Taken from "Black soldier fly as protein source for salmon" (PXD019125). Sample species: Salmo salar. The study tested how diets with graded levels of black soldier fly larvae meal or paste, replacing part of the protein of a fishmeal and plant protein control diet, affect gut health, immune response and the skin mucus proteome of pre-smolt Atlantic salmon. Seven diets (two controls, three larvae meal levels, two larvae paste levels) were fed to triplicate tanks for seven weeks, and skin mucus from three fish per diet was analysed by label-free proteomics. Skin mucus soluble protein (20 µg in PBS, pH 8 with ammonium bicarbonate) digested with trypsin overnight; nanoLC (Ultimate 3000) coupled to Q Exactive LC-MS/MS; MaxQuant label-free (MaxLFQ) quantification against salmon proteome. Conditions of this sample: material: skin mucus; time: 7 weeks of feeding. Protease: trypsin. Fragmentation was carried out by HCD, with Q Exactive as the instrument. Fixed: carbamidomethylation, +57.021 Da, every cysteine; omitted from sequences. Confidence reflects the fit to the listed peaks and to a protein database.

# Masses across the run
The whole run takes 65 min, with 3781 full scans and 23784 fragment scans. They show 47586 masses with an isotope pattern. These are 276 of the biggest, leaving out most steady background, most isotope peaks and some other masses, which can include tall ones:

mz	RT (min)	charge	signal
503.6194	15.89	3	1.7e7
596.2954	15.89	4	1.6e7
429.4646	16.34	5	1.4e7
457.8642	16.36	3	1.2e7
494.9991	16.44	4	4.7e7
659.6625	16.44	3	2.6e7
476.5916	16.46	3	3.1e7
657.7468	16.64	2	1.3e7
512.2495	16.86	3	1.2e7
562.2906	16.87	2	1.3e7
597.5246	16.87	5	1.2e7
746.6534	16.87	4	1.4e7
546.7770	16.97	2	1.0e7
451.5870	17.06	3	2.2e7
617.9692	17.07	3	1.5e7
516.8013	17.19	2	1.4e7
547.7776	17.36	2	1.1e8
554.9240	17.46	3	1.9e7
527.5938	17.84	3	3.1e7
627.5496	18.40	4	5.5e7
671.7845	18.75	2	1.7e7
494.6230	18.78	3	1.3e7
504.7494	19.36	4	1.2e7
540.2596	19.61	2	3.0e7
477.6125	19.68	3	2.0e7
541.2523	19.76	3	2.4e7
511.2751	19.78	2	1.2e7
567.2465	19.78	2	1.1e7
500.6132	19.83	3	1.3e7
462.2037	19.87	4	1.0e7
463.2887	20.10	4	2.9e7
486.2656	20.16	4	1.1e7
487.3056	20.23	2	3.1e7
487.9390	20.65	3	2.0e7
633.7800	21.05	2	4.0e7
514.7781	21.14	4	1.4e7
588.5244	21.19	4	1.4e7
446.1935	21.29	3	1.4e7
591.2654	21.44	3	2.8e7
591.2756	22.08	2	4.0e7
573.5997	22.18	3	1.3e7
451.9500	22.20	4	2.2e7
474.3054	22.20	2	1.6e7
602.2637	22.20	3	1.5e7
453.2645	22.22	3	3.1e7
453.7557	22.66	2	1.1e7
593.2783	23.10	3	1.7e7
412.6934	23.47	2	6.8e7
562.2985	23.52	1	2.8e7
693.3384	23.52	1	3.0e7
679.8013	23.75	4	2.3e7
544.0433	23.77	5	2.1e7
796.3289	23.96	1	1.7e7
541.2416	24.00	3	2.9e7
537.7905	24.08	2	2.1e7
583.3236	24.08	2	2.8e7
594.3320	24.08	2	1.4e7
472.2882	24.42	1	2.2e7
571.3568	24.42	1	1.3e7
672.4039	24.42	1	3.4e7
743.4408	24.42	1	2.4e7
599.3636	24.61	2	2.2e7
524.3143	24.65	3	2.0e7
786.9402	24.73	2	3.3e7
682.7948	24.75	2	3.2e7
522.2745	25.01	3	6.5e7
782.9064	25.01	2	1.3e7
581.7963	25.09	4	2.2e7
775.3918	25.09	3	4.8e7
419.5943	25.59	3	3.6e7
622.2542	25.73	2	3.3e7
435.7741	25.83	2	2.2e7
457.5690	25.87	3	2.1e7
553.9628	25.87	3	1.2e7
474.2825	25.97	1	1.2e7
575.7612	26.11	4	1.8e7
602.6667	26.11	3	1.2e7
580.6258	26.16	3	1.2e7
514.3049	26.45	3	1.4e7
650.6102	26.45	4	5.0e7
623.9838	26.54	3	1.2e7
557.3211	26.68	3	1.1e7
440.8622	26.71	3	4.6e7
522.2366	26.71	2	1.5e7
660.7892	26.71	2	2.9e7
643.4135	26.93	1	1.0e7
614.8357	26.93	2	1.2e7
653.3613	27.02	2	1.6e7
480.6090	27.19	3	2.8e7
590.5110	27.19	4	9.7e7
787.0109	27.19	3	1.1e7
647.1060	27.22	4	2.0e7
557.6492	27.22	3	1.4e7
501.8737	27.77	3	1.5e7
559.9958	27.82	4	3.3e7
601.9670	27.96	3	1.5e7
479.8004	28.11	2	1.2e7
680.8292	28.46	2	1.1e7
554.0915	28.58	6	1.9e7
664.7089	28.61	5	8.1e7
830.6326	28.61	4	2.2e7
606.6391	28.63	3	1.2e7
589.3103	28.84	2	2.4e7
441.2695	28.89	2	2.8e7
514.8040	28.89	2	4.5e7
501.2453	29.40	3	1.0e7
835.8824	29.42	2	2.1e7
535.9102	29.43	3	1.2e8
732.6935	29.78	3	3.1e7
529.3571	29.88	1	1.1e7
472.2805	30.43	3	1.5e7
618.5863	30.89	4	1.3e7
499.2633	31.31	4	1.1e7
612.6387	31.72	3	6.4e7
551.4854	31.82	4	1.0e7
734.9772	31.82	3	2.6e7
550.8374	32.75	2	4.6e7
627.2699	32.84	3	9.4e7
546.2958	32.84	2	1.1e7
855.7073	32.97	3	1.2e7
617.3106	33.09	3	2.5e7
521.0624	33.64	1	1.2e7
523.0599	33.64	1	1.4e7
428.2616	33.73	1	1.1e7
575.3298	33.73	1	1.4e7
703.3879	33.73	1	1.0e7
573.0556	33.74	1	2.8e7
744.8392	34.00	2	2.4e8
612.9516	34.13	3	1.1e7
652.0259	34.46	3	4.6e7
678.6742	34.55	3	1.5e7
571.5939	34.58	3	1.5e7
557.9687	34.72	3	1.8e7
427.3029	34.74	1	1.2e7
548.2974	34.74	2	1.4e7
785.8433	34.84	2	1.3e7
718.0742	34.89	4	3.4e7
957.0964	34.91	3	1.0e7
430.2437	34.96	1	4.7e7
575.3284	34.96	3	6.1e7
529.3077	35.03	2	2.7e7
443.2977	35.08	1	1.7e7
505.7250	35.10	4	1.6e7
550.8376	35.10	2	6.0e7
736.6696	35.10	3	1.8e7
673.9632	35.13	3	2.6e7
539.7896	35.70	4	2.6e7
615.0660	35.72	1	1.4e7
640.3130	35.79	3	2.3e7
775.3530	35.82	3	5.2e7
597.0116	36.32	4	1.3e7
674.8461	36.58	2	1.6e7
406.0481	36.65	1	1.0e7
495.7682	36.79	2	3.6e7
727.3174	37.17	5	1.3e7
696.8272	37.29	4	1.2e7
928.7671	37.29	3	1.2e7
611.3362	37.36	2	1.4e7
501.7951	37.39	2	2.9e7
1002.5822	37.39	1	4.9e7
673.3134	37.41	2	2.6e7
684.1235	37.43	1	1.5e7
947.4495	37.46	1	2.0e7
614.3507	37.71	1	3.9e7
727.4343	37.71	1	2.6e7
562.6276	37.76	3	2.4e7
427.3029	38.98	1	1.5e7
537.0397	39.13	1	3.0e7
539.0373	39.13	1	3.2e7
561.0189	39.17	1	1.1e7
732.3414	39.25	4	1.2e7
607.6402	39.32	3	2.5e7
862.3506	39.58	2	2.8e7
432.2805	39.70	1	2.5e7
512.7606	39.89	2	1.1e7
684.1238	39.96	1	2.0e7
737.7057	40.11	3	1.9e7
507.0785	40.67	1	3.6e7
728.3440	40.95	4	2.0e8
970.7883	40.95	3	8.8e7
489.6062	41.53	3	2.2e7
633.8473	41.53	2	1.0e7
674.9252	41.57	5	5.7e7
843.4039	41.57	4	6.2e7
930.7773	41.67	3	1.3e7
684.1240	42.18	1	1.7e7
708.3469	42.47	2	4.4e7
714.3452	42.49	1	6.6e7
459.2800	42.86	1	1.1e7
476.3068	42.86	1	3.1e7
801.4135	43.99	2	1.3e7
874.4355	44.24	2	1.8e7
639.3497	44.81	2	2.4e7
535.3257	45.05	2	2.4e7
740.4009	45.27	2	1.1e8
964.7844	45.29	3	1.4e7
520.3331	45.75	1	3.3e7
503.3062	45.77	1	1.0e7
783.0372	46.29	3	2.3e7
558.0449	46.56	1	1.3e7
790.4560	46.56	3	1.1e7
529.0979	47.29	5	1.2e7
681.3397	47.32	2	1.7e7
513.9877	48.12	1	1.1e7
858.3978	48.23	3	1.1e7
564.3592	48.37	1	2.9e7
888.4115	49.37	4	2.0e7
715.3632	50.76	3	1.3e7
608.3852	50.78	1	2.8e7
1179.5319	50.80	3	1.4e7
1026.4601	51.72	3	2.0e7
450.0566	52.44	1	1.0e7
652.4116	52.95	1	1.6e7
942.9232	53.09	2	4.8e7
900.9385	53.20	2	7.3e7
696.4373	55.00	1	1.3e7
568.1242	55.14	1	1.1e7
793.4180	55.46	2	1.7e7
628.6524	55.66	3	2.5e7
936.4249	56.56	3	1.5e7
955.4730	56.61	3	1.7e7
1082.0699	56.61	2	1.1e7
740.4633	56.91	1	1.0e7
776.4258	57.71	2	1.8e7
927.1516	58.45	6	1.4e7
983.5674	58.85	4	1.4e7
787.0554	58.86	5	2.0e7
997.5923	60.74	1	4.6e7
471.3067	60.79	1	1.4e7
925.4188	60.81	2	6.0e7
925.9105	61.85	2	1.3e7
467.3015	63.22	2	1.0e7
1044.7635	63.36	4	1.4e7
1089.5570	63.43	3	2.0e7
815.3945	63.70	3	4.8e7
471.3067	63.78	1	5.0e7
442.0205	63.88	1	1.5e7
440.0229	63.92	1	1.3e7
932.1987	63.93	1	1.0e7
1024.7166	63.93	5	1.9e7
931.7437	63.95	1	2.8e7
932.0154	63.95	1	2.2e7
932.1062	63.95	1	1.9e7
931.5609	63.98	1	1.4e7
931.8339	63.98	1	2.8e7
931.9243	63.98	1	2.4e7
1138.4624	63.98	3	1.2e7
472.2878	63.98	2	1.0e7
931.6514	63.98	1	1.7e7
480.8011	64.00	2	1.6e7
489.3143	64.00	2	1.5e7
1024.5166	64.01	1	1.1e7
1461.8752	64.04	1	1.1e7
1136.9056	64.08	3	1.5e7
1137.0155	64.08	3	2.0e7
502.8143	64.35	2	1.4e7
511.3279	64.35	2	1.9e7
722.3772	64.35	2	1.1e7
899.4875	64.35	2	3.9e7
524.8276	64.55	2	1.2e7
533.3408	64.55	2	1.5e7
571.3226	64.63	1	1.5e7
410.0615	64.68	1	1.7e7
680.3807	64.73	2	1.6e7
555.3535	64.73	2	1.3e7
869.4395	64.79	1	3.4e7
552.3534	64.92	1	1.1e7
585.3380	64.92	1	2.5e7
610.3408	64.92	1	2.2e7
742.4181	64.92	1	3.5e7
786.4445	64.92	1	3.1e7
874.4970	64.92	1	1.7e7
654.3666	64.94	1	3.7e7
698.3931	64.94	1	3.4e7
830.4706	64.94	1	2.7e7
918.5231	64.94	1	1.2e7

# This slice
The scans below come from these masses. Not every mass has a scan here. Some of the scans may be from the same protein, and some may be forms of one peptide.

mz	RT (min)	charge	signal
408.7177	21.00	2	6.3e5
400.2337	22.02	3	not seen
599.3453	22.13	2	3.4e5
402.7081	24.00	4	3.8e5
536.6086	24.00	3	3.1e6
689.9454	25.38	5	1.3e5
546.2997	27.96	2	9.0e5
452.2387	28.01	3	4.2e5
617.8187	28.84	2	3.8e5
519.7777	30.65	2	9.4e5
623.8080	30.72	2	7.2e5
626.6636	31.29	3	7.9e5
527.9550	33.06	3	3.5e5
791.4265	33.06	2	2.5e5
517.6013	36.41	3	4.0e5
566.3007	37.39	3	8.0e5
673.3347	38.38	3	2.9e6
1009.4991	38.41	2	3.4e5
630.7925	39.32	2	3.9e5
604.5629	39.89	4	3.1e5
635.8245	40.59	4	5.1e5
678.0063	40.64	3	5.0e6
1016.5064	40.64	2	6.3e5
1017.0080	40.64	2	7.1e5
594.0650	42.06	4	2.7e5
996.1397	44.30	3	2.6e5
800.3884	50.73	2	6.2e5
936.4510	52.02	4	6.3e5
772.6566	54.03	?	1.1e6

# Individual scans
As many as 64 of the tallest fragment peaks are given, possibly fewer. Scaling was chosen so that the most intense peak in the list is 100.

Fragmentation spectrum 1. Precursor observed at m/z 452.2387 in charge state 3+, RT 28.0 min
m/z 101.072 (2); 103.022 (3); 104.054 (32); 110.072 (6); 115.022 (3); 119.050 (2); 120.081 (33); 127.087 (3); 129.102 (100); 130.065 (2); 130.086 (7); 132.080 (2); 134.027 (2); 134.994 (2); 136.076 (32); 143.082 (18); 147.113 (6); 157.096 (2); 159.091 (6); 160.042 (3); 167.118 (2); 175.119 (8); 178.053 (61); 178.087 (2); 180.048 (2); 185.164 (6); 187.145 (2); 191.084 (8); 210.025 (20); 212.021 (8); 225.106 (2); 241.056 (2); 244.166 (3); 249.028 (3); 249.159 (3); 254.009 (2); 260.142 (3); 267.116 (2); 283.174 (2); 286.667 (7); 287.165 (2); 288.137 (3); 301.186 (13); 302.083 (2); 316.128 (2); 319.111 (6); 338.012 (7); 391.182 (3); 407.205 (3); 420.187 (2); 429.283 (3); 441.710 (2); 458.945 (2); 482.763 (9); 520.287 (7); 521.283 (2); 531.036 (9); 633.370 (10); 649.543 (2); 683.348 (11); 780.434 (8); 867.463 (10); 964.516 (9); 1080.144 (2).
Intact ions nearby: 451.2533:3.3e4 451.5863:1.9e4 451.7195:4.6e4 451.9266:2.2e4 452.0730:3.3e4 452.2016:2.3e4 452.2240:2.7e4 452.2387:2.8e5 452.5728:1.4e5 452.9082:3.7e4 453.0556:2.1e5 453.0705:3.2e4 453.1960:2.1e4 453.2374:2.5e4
What it could be: {"MKMPSFGFKGPK": 0.99}
Interpreted peaks: 129.102 (y1-H2O), 120.081 (imm(F)), 104.054 (imm(M)), 301.186 (y3), 867.463 (y8), 633.370 (y6), 964.516 (y9), 482.763 (y9++), 780.434 (y7), 130.086 (y1-NH3), 147.113 (y1), 429.283 (y4), 391.182 (b3), 244.166 (y2), 260.142 (b2), 288.137 (b5++), 283.174 (y3-H2O)

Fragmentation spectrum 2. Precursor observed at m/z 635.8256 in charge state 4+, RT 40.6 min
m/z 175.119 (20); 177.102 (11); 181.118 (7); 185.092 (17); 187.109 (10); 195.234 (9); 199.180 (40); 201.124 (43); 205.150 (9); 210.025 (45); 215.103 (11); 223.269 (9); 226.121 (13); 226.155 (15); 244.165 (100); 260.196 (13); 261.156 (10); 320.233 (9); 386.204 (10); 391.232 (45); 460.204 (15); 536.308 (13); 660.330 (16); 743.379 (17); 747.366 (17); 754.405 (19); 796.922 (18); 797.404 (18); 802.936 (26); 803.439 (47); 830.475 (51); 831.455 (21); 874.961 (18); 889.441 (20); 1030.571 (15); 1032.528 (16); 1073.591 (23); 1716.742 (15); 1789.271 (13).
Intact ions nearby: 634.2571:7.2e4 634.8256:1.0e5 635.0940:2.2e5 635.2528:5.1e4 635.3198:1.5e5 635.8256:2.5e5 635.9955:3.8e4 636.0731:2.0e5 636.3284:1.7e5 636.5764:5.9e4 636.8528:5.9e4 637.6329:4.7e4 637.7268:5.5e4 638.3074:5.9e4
What it could be: {"LSSGSLDMGSPSFSIDKPDVKFPK via the M+1 peak": 0.90}
Interpreted peaks: 244.165 (y2), 830.475 (y7), 803.439 (y14++ isotope), 391.232 (y3), 201.124 (b2), 802.936 (y14++), 1073.591 (y9), 754.405 (y13++), 874.961 (y16++), 185.092 (internal SP), 226.155 (y2-H2O), 215.103 (internal DV), 187.109 (internal DV-CO)

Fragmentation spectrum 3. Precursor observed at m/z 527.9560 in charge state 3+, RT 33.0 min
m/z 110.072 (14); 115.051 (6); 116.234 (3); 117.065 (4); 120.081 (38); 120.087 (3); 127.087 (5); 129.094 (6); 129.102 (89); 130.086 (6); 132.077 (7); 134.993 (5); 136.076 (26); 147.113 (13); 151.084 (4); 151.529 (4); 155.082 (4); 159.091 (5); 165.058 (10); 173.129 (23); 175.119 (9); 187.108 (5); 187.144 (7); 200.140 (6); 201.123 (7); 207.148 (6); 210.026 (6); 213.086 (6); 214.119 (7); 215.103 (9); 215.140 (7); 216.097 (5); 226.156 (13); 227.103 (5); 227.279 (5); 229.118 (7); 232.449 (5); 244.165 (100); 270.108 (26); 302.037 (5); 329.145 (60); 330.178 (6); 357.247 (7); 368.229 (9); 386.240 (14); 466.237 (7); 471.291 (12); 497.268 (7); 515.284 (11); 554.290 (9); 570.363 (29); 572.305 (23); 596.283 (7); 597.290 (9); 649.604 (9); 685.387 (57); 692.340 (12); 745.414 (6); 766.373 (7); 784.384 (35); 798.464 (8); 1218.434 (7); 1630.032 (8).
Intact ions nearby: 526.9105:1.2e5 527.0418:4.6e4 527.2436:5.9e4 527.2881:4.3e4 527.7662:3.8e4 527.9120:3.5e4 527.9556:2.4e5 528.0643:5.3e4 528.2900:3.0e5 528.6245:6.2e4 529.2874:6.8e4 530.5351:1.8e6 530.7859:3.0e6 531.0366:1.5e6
What it could be: {"GSKLEGPDIDVNLPK": 0.99}
Interpreted peaks: 244.165 (y2), 129.102 (y1-H2O), 329.145 (internal DVN), 685.387 (y6), 784.384 (b8), 570.363 (y5), 270.108 (internal GPD), 572.305 (b6), 386.240 (b4), 226.156 (y2-H2O), 147.113 (y1), 471.291 (y4), 515.284 (b5), 368.229 (b4-H2O), 554.290 (b6-H2O), 798.464 (y7), 766.373 (b8-H2O), 497.268 (b5-H2O), 357.247 (y3), 130.086 (y1-NH3), 117.065 (a2)

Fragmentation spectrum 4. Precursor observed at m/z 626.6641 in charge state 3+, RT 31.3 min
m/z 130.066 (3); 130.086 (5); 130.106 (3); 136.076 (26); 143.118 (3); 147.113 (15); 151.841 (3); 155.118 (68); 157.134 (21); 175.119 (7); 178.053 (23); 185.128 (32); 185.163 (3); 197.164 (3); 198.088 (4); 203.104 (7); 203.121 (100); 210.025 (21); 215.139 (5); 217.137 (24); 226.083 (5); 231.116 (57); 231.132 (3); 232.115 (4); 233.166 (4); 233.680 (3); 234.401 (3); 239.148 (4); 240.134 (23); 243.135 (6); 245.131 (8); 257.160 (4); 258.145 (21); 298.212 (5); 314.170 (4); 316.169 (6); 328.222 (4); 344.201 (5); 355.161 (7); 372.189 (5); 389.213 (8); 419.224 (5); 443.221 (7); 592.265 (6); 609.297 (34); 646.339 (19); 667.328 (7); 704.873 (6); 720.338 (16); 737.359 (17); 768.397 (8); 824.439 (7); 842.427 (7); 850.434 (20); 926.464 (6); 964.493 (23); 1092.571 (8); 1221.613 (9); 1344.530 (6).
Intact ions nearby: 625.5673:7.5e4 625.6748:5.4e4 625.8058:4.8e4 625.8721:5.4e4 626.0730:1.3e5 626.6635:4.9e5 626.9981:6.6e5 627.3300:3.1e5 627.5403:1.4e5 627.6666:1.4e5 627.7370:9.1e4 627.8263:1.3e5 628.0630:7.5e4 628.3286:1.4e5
What it could be: {"VMIALEEKNLQGYNQK": 0.99}
Interpreted peaks: 203.121 (a2), 231.116 (b2), 609.297 (y5), 185.128 (internal IA), 136.076 (imm(Y)), 217.137 (internal MI-CO), 964.493 (y8), 258.145 (y2-NH3), 157.134 (internal IA-CO), 850.434 (y7), 737.359 (y6), 720.338 (y6-NH3), 147.113 (y1), 1221.613 (y10), 389.213 (y3), 245.131 (internal MI), 768.397 (b7-H2O), 1092.571 (y9), 667.328 (y11-NH3++), 824.439 (y14++), 592.265 (y5-NH3), 316.169 (internal MIA), 243.135 (internal LE), 298.212 (internal IAL), 372.189 (y3-NH3), 130.086 (y1-NH3), 215.139 (internal LE-CO), 344.201 (b3), 314.170 (internal ALE), 257.160 (y2-H2O)

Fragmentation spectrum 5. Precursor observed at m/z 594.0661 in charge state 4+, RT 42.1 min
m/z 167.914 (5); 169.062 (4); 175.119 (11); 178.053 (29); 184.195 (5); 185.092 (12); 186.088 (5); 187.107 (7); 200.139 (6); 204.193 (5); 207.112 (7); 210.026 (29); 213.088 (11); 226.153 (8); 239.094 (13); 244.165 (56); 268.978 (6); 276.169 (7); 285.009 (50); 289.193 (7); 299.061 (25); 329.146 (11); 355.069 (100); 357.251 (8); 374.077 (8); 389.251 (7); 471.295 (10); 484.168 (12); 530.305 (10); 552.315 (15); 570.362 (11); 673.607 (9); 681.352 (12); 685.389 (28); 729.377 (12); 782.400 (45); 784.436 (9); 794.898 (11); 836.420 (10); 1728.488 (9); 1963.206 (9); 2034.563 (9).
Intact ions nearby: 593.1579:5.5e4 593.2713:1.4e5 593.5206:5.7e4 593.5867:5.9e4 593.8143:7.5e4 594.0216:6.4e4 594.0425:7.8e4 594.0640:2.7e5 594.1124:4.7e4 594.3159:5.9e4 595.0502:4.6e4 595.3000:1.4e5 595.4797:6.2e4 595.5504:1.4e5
What it could be: {"MPSFGFKGPKLEGPDVDVNLPK via the M+1 peak": 0.90}
Interpreted peaks: 244.165 (y2), 685.389 (y6), 570.362 (y5), 794.898 (b15++), 471.295 (y4), 357.251 (y3)

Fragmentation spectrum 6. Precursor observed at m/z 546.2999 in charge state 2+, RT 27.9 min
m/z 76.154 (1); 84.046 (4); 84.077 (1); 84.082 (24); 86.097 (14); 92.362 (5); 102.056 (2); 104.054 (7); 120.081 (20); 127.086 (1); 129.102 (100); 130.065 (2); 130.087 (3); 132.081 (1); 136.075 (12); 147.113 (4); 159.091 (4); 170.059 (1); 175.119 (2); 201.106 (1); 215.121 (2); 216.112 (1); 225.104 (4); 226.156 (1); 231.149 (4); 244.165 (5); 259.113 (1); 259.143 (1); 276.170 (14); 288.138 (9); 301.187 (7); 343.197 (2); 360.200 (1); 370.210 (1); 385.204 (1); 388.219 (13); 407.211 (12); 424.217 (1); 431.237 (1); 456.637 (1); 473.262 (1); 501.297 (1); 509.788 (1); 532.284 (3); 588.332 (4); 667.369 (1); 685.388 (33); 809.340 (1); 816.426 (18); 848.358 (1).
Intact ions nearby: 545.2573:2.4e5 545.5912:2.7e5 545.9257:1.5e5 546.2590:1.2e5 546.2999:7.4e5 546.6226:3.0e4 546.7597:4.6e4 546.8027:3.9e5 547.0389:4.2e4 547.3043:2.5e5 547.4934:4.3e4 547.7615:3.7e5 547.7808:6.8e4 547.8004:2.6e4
What it could be: {"FKMPSISGPK": 0.99}
Interpreted peaks: 129.102 (y1-H2O), 685.388 (y7), 84.082 (imm(K-NH3)), 120.081 (imm(F)), 816.426 (y8), 276.170 (b2), 86.097 (imm(L/I)), 388.219 (y4), 407.211 (b3), 301.187 (y3), 104.054 (imm(M)), 244.165 (y2), 588.332 (y6), 147.113 (y1), 130.087 (y1-NH3), 343.197 (y7++), 226.156 (y2-H2O), 501.297 (y5), 259.143 (b2-NH3), 370.210 (y4-H2O)

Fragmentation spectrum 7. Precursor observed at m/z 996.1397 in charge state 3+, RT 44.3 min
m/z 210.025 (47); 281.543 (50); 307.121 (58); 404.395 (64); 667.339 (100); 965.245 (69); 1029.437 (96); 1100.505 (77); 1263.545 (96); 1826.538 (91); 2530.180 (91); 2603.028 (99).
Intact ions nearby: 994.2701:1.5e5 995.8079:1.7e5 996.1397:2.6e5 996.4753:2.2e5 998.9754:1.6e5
What it could be: {"GQLPAFKHGDNILNESYAACMYLESR via the M+2 peak": 0.55, "anything else": 0.45}
Interpreted peaks: 667.339 (y5), 1029.437 (y8), 1263.545 (y10), 1100.505 (y9)

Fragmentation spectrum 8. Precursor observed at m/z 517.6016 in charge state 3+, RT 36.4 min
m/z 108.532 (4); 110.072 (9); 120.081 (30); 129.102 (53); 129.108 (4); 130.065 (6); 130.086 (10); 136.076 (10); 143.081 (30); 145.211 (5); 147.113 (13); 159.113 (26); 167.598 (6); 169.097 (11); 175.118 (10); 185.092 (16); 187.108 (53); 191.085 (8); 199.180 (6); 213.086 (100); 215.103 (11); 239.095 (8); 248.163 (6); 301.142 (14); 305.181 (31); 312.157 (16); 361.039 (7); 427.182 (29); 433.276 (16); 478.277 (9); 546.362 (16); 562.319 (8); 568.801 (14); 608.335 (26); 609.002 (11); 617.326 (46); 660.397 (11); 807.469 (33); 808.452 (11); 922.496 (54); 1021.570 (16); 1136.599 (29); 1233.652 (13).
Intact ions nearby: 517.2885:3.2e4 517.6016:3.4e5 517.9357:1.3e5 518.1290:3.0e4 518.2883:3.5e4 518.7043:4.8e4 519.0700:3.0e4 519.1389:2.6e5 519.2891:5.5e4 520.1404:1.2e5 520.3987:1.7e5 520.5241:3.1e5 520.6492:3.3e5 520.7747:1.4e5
What it could be: {"VSMPDVDFNLKGTK": 0.99}
Interpreted peaks: 213.086 (internal PD), 922.496 (y8), 187.108 (b2), 129.102 (y1-H2O), 617.326 (y11++), 807.469 (y7), 305.181 (y3), 120.081 (imm(F)), 427.182 (internal PDVD), 1136.599 (y10), 159.113 (a2), 433.276 (y4), 185.092 (internal PD-CO), 546.362 (y5), 312.157 (internal PDV), 1021.570 (y9), 568.801 (y10++), 1233.652 (y11), 147.113 (y1), 660.397 (y6), 215.103 (internal DV), 169.097 (b2-H2O), 130.086 (y1-NH3), 248.163 (y2)

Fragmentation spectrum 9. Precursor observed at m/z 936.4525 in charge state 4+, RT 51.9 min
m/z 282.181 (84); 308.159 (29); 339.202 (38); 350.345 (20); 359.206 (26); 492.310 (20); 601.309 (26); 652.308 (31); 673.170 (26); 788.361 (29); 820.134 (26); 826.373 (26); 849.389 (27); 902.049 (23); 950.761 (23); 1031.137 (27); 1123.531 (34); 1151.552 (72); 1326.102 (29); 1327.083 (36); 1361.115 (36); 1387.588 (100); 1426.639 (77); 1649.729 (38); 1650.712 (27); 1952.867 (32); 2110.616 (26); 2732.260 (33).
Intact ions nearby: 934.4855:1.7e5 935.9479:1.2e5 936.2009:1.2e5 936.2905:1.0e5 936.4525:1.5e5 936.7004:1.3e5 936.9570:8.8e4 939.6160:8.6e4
What it could be: {"EVPLPIAGIEAGMCGPDGVKVYVGSEYYHYESPR via the M+3 peak": 0.60, "anything else": 0.40}
Interpreted peaks: 1387.588 (y11), 282.181 (internal PIA), 1151.552 (y20++), 339.202 (internal PIAG), 1649.729 (y13), 1361.115 (y24++), 788.361 (y6), 308.159 (b3-H2O), 1031.137 (y28+++), 359.206 (y3), 950.761 (y25+++)

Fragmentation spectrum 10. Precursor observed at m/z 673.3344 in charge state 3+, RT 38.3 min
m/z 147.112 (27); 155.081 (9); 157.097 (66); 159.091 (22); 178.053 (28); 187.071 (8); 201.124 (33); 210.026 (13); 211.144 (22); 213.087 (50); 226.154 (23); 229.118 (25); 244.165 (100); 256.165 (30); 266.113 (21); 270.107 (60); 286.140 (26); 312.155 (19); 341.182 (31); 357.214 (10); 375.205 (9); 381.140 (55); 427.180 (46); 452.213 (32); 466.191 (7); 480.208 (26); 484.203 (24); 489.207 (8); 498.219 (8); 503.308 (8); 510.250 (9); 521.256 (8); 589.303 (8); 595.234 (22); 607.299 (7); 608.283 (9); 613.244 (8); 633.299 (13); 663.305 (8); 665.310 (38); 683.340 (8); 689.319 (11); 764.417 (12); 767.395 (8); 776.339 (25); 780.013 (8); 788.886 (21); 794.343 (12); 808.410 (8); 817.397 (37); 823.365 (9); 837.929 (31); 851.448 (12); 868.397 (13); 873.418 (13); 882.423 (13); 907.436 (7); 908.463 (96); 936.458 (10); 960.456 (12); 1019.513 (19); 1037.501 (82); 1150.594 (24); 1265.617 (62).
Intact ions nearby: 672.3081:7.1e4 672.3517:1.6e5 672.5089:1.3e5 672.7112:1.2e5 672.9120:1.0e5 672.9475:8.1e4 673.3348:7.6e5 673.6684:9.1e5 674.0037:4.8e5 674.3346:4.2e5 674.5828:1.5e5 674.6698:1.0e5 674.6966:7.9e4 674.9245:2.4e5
What it could be: {"VGVEGPDVDIEGSGGFKMPK": 0.99}
Interpreted peaks: 244.165 (y2), 908.463 (y9), 1037.501 (y10), 157.097 (b2), 1265.617 (y12), 270.107 (internal GPD), 213.087 (internal PD), 427.180 (internal PDVD), 817.397 (y16++), 201.124 (internal VE-CO), 256.165 (b3), 147.112 (y1), 286.140 (internal GVE), 229.118 (internal VE), 1150.594 (y11), 226.154 (y2-H2O), 788.886 (y15++), 312.155 (internal PDV), 868.397 (b9), 851.448 (y8), 764.417 (y7), 510.250 (y10-H2O++), 375.205 (y3), 155.081 (internal GP), 187.071 (internal EG)

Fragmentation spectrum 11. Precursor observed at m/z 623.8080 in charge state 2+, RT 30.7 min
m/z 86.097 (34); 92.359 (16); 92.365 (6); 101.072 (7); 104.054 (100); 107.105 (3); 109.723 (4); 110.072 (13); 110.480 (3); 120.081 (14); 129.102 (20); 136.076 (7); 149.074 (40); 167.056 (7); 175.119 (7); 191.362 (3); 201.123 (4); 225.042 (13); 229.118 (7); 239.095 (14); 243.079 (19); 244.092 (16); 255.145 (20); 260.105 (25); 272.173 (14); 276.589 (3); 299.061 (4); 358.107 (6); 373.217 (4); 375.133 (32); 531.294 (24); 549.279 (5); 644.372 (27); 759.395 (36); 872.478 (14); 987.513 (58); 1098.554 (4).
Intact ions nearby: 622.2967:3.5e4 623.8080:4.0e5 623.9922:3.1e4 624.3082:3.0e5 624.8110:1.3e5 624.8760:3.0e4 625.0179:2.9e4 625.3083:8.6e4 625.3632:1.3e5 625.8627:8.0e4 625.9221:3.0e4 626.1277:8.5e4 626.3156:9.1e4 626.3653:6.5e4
What it could be: {"MQDIDLSATPR": 0.99}
Interpreted peaks: 104.054 (imm(M)), 987.513 (y9), 759.395 (y7), 86.097 (imm(L/I)), 375.133 (b3), 644.372 (y6), 260.105 (b2), 531.294 (y5), 255.145 (y2-NH3), 243.079 (b2-NH3), 244.092 (internal QD), 272.173 (y2), 872.478 (y8), 101.072 (imm(Q)), 175.119 (y1), 229.118 (internal DI), 358.107 (b3-NH3), 549.279 (y10-H2O++), 1098.554 (y10-NH3), 201.123 (internal LS), 373.217 (y3)

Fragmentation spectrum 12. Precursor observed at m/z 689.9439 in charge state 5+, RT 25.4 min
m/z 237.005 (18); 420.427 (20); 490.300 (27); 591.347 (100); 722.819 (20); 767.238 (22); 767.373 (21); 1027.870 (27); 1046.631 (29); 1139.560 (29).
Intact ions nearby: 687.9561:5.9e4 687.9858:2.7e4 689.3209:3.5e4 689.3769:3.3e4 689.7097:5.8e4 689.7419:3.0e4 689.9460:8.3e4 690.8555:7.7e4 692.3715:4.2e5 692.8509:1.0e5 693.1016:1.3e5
What it could be: {"LKSEDLAEGVDVHTERHSSTSTDGSTITTITR via the M+2 peak": 0.60, "anything else": 0.40}
Interpreted peaks: 591.347 (y5), 1139.560 (b11-H2O), 490.300 (y4)

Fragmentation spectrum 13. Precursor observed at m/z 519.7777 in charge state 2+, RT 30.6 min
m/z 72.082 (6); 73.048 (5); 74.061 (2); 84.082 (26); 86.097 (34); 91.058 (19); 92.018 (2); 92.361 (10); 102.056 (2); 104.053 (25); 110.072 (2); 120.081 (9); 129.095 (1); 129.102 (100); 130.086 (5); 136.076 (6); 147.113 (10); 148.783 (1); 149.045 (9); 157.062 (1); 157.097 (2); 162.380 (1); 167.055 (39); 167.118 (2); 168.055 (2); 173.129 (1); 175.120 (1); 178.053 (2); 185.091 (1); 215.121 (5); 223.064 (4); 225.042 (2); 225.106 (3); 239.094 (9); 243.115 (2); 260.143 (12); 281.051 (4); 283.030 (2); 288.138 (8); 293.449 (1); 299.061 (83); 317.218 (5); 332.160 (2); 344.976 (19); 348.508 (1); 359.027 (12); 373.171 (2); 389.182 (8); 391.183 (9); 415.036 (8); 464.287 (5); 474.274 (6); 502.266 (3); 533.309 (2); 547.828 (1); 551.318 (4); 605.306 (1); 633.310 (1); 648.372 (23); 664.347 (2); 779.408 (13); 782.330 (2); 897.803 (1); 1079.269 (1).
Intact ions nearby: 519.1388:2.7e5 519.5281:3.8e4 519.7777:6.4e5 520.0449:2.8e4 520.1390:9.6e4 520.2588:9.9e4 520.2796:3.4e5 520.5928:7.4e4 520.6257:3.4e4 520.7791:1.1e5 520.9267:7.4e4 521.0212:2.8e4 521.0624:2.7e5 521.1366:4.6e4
What it could be: {"MKMPSFGIK": 0.99}
Interpreted peaks: 129.102 (y1-H2O), 86.097 (imm(L/I)), 84.082 (imm(K-NH3)), 104.053 (imm(M)), 648.372 (y6), 779.408 (y7), 260.143 (b2), 147.113 (y1), 120.081 (imm(F)), 391.183 (b3), 389.182 (internal PSFG), 288.138 (b5++), 464.287 (y4), 130.086 (y1-NH3), 317.218 (y3), 551.318 (y5), 502.266 (internal PSFGI), 533.309 (y5-H2O), 243.115 (b2-NH3), 332.160 (internal PSF), 373.171 (b3-H2O)

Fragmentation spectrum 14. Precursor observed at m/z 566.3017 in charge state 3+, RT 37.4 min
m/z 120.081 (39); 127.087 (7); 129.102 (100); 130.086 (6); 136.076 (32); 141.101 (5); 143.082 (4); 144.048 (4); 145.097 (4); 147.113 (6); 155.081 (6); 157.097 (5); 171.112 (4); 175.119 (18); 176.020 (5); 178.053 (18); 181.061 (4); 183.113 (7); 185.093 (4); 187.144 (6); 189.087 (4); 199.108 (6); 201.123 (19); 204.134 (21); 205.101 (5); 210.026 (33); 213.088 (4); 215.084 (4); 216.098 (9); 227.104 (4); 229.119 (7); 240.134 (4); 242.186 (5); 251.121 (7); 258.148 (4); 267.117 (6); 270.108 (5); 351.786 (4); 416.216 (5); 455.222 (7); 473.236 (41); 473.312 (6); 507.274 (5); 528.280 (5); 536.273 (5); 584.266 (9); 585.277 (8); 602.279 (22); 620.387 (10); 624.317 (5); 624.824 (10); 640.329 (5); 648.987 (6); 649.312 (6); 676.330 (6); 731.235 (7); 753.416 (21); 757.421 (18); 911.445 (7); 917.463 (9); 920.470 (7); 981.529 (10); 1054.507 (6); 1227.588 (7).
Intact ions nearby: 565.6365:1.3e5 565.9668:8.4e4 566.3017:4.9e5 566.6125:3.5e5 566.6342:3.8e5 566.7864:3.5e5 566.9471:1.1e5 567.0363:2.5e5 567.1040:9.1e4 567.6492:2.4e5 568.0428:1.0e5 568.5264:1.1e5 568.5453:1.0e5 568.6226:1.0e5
What it could be: {"IDIKGPELDIEGPDGK via the M+1 peak": 0.99}
Interpreted peaks: 129.102 (y1-H2O), 473.236 (y5), 602.279 (y6), 204.134 (y2), 753.416 (b7), 201.123 (a2), 981.529 (b9), 584.266 (y6-H2O), 229.119 (b2), 455.222 (y5-H2O), 1054.507 (y10-H2O), 130.086 (y1-NH3), 147.113 (y1), 416.216 (y4), 270.108 (internal GPD)

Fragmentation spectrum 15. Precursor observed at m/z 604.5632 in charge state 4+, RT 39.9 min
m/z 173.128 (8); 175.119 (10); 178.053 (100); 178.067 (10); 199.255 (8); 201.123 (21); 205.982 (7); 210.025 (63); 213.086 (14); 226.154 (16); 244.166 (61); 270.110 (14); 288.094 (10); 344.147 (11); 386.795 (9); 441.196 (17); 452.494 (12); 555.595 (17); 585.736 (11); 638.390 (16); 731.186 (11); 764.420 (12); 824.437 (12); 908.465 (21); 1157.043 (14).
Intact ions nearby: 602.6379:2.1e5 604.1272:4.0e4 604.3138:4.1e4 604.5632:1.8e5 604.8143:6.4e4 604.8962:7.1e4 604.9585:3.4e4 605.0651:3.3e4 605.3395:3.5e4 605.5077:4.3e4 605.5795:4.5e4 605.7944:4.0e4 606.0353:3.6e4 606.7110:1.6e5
What it could be: {"APKVEIEGPDLDIEGSGGFKMPK via the M+1 peak": 0.60, "anything else": 0.40}
Interpreted peaks: 244.166 (y2), 908.465 (y9), 441.196 (internal PDLD), 226.154 (y2-H2O), 638.390 (b6), 270.110 (internal GPD), 824.437 (b8), 764.420 (y7), 344.147 (internal DLD)

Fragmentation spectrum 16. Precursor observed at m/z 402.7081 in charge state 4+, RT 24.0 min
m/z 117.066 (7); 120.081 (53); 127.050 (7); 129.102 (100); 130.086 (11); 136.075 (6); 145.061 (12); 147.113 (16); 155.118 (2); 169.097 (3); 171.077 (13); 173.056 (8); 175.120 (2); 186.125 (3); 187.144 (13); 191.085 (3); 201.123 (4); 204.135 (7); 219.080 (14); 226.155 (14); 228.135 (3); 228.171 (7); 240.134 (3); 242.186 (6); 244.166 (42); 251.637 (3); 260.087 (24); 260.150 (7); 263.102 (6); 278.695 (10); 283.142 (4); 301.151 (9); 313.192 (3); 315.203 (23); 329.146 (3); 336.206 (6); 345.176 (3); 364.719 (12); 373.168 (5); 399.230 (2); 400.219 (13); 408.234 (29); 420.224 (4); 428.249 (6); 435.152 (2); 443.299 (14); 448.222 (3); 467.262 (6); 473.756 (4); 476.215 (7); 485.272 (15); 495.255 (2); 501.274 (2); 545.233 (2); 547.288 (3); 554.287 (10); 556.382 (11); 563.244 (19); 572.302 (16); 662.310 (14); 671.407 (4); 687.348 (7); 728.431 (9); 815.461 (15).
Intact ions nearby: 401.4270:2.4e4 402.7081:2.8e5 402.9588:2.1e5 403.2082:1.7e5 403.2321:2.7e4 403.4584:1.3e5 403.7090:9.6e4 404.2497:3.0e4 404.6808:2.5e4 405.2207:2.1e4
What it could be: {"VKGDFDMSGDLKAPK": 0.99}
Interpreted peaks: 129.102 (y1-H2O), 120.081 (imm(F)), 244.166 (y2), 408.234 (y8++), 260.087 (internal SGD), 315.203 (y3), 147.113 (y1), 815.461 (y8), 662.310 (b6), 219.080 (internal MS), 226.155 (y2-H2O), 443.299 (y4), 400.219 (b4), 145.061 (internal SG), 364.719 (y7++), 556.382 (y5), 130.086 (y1-NH3), 278.695 (y5++), 301.151 (internal KGD), 728.431 (y7), 173.056 (internal GD), 117.066 (internal SG-CO), 228.171 (b2), 127.050 (internal SG-H2O), 263.102 (internal DF), 428.249 (internal DLKA), 242.186 (internal LK), 336.206 (y6++), 671.407 (y6), 473.756 (y9++), 547.288 (b5), 191.085 (internal MS-CO), 169.097 (internal AP), 186.125 (internal KG), 448.222 (internal KGDF), 399.230 (y8-H2O++), 435.152 (internal GDFD)

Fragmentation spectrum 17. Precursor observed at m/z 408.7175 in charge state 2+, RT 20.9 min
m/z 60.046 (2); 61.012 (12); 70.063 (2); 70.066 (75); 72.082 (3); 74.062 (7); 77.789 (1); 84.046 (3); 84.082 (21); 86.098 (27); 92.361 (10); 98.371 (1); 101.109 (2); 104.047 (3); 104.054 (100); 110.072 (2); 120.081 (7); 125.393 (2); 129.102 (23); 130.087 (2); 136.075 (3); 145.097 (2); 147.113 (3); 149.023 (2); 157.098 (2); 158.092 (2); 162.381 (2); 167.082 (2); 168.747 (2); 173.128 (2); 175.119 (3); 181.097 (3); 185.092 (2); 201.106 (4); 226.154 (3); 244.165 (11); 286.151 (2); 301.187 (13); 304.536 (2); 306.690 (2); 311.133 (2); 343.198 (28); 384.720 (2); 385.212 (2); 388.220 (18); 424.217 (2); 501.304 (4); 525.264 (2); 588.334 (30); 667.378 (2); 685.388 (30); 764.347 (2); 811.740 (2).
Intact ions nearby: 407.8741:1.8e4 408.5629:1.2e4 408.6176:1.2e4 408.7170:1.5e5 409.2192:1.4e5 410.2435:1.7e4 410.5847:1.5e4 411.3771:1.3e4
Relative to scan 6, the neutral mass is about 275.16 Da lighter. Shared peaks include that scan's y1, y2, y3, y4, y5, y6, y7 and y7++.
What it could be: {"MPSISGPK": 0.99}
Interpreted peaks: 104.054 (imm(M)), 70.066 (imm(P)), 588.334 (y6), 685.388 (y7), 343.198 (y7++), 86.098 (imm(L/I)), 129.102 (y1-H2O), 84.082 (imm(K-NH3)), 388.220 (y4), 301.187 (y3), 244.165 (y2), 201.106 (a2), 501.304 (y5), 147.113 (y1), 226.154 (y2-H2O), 185.092 (internal PS), 667.378 (y7-H2O), 157.098 (internal PS-CO), 385.212 (internal PSIS), 130.087 (y1-NH3), 101.109 (imm(K)), 167.082 (internal PS-H2O)

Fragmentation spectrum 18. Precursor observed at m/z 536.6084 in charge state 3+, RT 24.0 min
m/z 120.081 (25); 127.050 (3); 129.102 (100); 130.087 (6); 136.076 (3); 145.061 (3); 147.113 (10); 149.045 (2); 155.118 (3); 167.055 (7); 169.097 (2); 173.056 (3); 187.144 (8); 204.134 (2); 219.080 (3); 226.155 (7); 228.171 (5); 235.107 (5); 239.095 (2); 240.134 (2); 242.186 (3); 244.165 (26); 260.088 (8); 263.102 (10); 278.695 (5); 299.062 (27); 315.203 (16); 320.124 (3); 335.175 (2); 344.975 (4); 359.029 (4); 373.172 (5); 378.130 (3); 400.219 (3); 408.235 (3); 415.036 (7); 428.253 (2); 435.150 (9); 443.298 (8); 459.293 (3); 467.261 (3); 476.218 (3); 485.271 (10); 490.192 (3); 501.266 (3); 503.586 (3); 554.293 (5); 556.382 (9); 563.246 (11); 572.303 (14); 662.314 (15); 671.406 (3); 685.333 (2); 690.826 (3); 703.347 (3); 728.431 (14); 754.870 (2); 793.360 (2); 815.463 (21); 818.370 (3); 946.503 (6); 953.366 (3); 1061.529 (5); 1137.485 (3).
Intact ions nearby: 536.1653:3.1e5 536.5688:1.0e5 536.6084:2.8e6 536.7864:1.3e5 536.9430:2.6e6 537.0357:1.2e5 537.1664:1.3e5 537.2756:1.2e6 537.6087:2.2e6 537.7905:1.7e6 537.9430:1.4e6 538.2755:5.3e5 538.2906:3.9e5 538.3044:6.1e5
Same neutral mass as scan 16, in a different charge state and at about the same time. Recurring here: that scan's y3, y4, y5, y5++, y6, y7, y8 and y8++.
What it could be: {"VKGDFDMSGDLKAPK": 0.99}
Interpreted peaks: 129.102 (y1-H2O), 244.165 (y2), 120.081 (imm(F)), 815.463 (y8), 315.203 (y3), 662.314 (b6), 728.431 (y7), 147.113 (y1), 435.150 (internal GDFD), 556.382 (y5), 260.088 (internal SGD), 443.298 (y4), 226.155 (y2-H2O), 130.087 (y1-NH3), 946.503 (y9), 228.171 (b2), 278.695 (y5++), 373.172 (internal SGDL), 1061.529 (y10), 408.235 (y8++), 378.130 (internal DFD), 400.219 (b4), 690.826 (y13++), 503.586 (y14+++), 320.124 (internal GDF), 671.406 (y6), 793.360 (b7), 428.253 (internal DLKA), 754.870 (y14++)

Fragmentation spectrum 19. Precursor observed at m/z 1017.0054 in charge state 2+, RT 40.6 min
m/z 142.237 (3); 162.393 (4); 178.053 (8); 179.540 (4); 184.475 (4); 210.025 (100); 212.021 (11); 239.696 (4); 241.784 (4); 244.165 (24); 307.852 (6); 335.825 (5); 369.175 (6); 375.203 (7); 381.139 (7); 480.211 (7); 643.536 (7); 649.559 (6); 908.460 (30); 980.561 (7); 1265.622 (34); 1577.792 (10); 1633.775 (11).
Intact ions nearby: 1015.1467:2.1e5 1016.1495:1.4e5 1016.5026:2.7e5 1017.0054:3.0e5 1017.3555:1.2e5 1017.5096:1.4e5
What it could be: {"VGIEGPDVDIEGSGGFKMPK via the M+1 peak": 0.90}
Interpreted peaks: 1265.622 (y12), 908.460 (y9), 244.165 (y2), 1633.775 (y16), 375.203 (y3), 369.175 (internal GPDV)

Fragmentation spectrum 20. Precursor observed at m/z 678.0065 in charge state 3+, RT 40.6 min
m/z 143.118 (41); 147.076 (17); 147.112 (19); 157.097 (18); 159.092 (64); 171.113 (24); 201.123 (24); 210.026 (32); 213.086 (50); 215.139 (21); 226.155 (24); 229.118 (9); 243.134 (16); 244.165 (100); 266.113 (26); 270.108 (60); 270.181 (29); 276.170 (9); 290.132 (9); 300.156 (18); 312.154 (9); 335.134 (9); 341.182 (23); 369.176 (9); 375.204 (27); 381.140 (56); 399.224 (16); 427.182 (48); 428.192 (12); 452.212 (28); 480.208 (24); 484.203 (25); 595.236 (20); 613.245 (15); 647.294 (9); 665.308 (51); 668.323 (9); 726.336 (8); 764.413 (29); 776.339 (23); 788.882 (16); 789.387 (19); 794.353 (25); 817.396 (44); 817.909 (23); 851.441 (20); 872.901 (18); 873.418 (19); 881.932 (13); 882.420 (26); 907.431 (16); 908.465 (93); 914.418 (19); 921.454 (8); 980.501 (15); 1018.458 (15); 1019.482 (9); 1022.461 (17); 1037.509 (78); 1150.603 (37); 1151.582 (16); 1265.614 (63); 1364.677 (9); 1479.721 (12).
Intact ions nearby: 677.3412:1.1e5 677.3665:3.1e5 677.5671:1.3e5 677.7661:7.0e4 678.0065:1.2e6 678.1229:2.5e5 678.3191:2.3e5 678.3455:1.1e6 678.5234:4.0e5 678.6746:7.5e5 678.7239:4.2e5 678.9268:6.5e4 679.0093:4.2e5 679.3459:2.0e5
What it could be: {"VGIEGPDVDIEGSGGFKMPK": 0.99}
Interpreted peaks: 244.165 (y2), 908.465 (y9), 1037.509 (y10), 1265.614 (y12), 270.108 (internal GPD), 213.086 (internal PD), 427.182 (internal PDVD), 817.396 (y16++), 143.118 (internal GI-CO), 1150.603 (y11), 764.413 (y7), 270.181 (b3), 375.204 (y3), 882.420 (b9), 201.123 (internal DI-CO), 226.155 (y2-H2O), 171.113 (internal GI), 215.139 (internal IE-CO), 851.441 (y8), 147.112 (y1), 873.418 (y17-NH3++), 789.387 (y15++ isotope), 300.156 (internal GIE), 157.097 (b2), 243.134 (internal IE), 399.224 (b4), 788.882 (y15++), 1479.721 (y14), 276.170 (internal FK), 229.118 (internal DI), 1364.677 (y13), 369.176 (internal GPDV), 312.154 (internal PDV), 668.323 (b7)

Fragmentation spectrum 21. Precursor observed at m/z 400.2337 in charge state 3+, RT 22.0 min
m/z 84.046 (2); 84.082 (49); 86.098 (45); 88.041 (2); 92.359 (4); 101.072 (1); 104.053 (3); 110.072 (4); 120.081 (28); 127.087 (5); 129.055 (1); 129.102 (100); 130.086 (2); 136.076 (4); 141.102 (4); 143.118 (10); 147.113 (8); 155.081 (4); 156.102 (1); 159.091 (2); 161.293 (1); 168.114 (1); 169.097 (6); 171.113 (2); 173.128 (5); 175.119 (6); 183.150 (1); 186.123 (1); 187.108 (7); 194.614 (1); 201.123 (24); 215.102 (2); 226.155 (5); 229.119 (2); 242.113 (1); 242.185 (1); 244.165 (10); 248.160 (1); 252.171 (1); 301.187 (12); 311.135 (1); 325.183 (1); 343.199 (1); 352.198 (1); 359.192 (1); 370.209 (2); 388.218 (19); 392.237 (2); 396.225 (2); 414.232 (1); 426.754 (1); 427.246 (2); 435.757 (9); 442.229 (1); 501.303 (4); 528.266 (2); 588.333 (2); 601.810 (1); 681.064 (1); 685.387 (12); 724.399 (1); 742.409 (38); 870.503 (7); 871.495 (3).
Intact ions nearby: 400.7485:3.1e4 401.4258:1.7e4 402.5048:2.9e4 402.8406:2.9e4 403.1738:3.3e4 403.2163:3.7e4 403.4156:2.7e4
What it could be: {"VDIKGPSISGPK via the M+1 peak": 0.99}
Interpreted peaks: 129.102 (y1-H2O), 84.082 (imm(K-NH3)), 86.098 (imm(L/I)), 742.409 (y8), 388.218 (y4), 685.387 (y7), 301.187 (y3), 244.165 (y2), 435.757 (y9++), 147.113 (y1), 870.503 (y9), 187.108 (a2), 226.155 (y2-H2O), 501.303 (y5), 215.102 (b2), 370.209 (y4-H2O), 130.086 (y1-NH3), 588.333 (y6), 427.246 (y9-NH3++), 88.041 (imm(D)), 242.113 (internal GPS), 426.754 (y9-H2O++), 724.399 (y8-H2O), 414.232 (internal DIKG), 343.199 (y7++), 194.614 (y4++), 442.229 (internal PSISG)

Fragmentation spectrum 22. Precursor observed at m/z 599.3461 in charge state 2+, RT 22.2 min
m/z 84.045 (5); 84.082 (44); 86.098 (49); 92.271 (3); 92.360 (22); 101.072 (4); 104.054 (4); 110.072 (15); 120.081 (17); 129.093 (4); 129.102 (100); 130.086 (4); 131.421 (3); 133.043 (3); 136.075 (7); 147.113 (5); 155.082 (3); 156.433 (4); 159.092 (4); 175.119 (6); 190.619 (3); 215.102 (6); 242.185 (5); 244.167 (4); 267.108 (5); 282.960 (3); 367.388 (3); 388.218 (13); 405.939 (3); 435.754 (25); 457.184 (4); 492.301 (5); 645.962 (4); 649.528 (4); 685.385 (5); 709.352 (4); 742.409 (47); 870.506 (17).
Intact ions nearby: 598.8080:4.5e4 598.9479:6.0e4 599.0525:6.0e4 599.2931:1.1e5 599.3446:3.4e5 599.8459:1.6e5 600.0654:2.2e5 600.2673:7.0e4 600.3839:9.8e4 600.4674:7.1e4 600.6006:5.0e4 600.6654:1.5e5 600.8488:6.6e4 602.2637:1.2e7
What it could be: {"VDIKGPSISGPK": 0.99}
Interpreted peaks: 129.102 (y1-H2O), 86.098 (imm(L/I)), 742.409 (y8), 84.082 (imm(K-NH3)), 435.754 (y9++), 870.506 (y9), 388.218 (y4), 215.102 (b2), 685.385 (y7), 492.301 (y10++), 147.113 (y1), 130.086 (y1-NH3), 244.167 (y2)

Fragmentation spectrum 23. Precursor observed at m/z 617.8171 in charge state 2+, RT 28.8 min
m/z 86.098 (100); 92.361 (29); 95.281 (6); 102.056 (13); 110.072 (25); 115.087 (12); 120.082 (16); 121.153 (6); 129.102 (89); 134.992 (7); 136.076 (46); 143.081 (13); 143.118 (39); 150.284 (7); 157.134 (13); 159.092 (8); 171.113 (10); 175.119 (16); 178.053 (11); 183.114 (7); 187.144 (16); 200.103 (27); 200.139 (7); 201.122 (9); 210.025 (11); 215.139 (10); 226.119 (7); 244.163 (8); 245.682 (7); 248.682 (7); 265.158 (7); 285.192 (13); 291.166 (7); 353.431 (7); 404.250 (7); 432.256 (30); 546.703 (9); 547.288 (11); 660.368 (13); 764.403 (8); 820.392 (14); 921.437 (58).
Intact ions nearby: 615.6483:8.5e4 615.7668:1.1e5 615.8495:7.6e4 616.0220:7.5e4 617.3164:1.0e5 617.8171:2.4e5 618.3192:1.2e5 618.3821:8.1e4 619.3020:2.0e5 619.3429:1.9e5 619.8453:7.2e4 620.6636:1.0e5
What it could be: {"AAGITCIDSVAR via the M+1 peak": 0.99}
Interpreted peaks: 86.098 (imm(L/I)), 921.437 (y8), 432.256 (y4), 200.103 (b3), 175.119 (y1), 820.392 (y7), 143.081 (b2), 660.368 (y6), 115.087 (a2), 547.288 (y5)

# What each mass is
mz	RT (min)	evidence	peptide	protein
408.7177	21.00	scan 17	MPSISGPK	ahnak
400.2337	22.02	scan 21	VDIKGPSISGPK via the M+1 peak	ahnak
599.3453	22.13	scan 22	VDIKGPSISGPK	ahnak
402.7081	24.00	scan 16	VKGDFDMSGDLKAPK	ahnak
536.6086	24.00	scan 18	VKGDFDMSGDLKAPK	ahnak
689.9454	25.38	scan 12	LKSEDLAEGVDVHTERHSSTSTDGSTITTITR via the M+2 peak (uncertain)	ahnak, if the peptide is right
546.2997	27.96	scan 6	FKMPSISGPK	ahnak
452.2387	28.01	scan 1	MKMPSFGFKGPK	ahnak
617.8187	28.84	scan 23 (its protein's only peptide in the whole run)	AAGITCIDSVAR via the M+1 peak	ADP-ribosylhydrolase ARH1 (A0ABM3DXH9) (rests on one peptide)
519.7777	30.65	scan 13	MKMPSFGIK	ahnak
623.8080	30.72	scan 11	MQDIDLSATPR	hpxb
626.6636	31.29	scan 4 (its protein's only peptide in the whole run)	VMIALEEKNLQGYNQK	GSTA (rests on one peptide)
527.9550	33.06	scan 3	GSKLEGPDIDVNLPK	a variant or close relative of ahnak
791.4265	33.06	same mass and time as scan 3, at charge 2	GSKLEGPDIDVNLPK	a variant or close relative of ahnak
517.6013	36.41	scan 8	VSMPDVDFNLKGTK	a variant or close relative of ahnak
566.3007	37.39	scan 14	IDIKGPELDIEGPDGK via the M+1 peak	a variant or close relative of ahnak
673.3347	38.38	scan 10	VGVEGPDVDIEGSGGFKMPK	a variant or close relative of ahnak
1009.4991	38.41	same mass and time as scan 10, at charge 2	VGVEGPDVDIEGSGGFKMPK	a variant or close relative of ahnak
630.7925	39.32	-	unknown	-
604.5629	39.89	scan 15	APKVEIEGPDLDIEGSGGFKMPK via the M+1 peak (uncertain)	ahnak, if the peptide is right
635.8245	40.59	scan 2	LSSGSLDMGSPSFSIDKPDVKFPK via the M+1 peak	a variant or close relative of ahnak
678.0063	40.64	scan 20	VGIEGPDVDIEGSGGFKMPK	a variant or close relative of ahnak
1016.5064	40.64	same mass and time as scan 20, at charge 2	VGIEGPDVDIEGSGGFKMPK	a variant or close relative of ahnak
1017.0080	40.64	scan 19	VGIEGPDVDIEGSGGFKMPK via the M+1 peak	a variant or close relative of ahnak
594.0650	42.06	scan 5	MPSFGFKGPKLEGPDVDVNLPK via the M+1 peak	ahnak
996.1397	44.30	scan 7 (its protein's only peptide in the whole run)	GQLPAFKHGDNILNESYAACMYLESR via the M+2 peak (uncertain)	GSTA, if the peptide is right (rests on one peptide)
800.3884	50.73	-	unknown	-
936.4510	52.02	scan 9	EVPLPIAGIEAGMCGPDGVKVYVGSEYYHYESPR via the M+3 peak (uncertain)	hpxb, if the peptide is right
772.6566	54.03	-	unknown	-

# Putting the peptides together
- Scans 1, 2, 3, 5, 6, 8, 10, 13, 14, 16, 17, 18, 19, 20, 21 and 22: 13 peptides of LOW QUALITY PROTEIN: neuroblast differentiation-associated protein AHNAK (ahnak, A0ABM3FA94) or of its close relatives. Scans 12 and 15 may belong here too.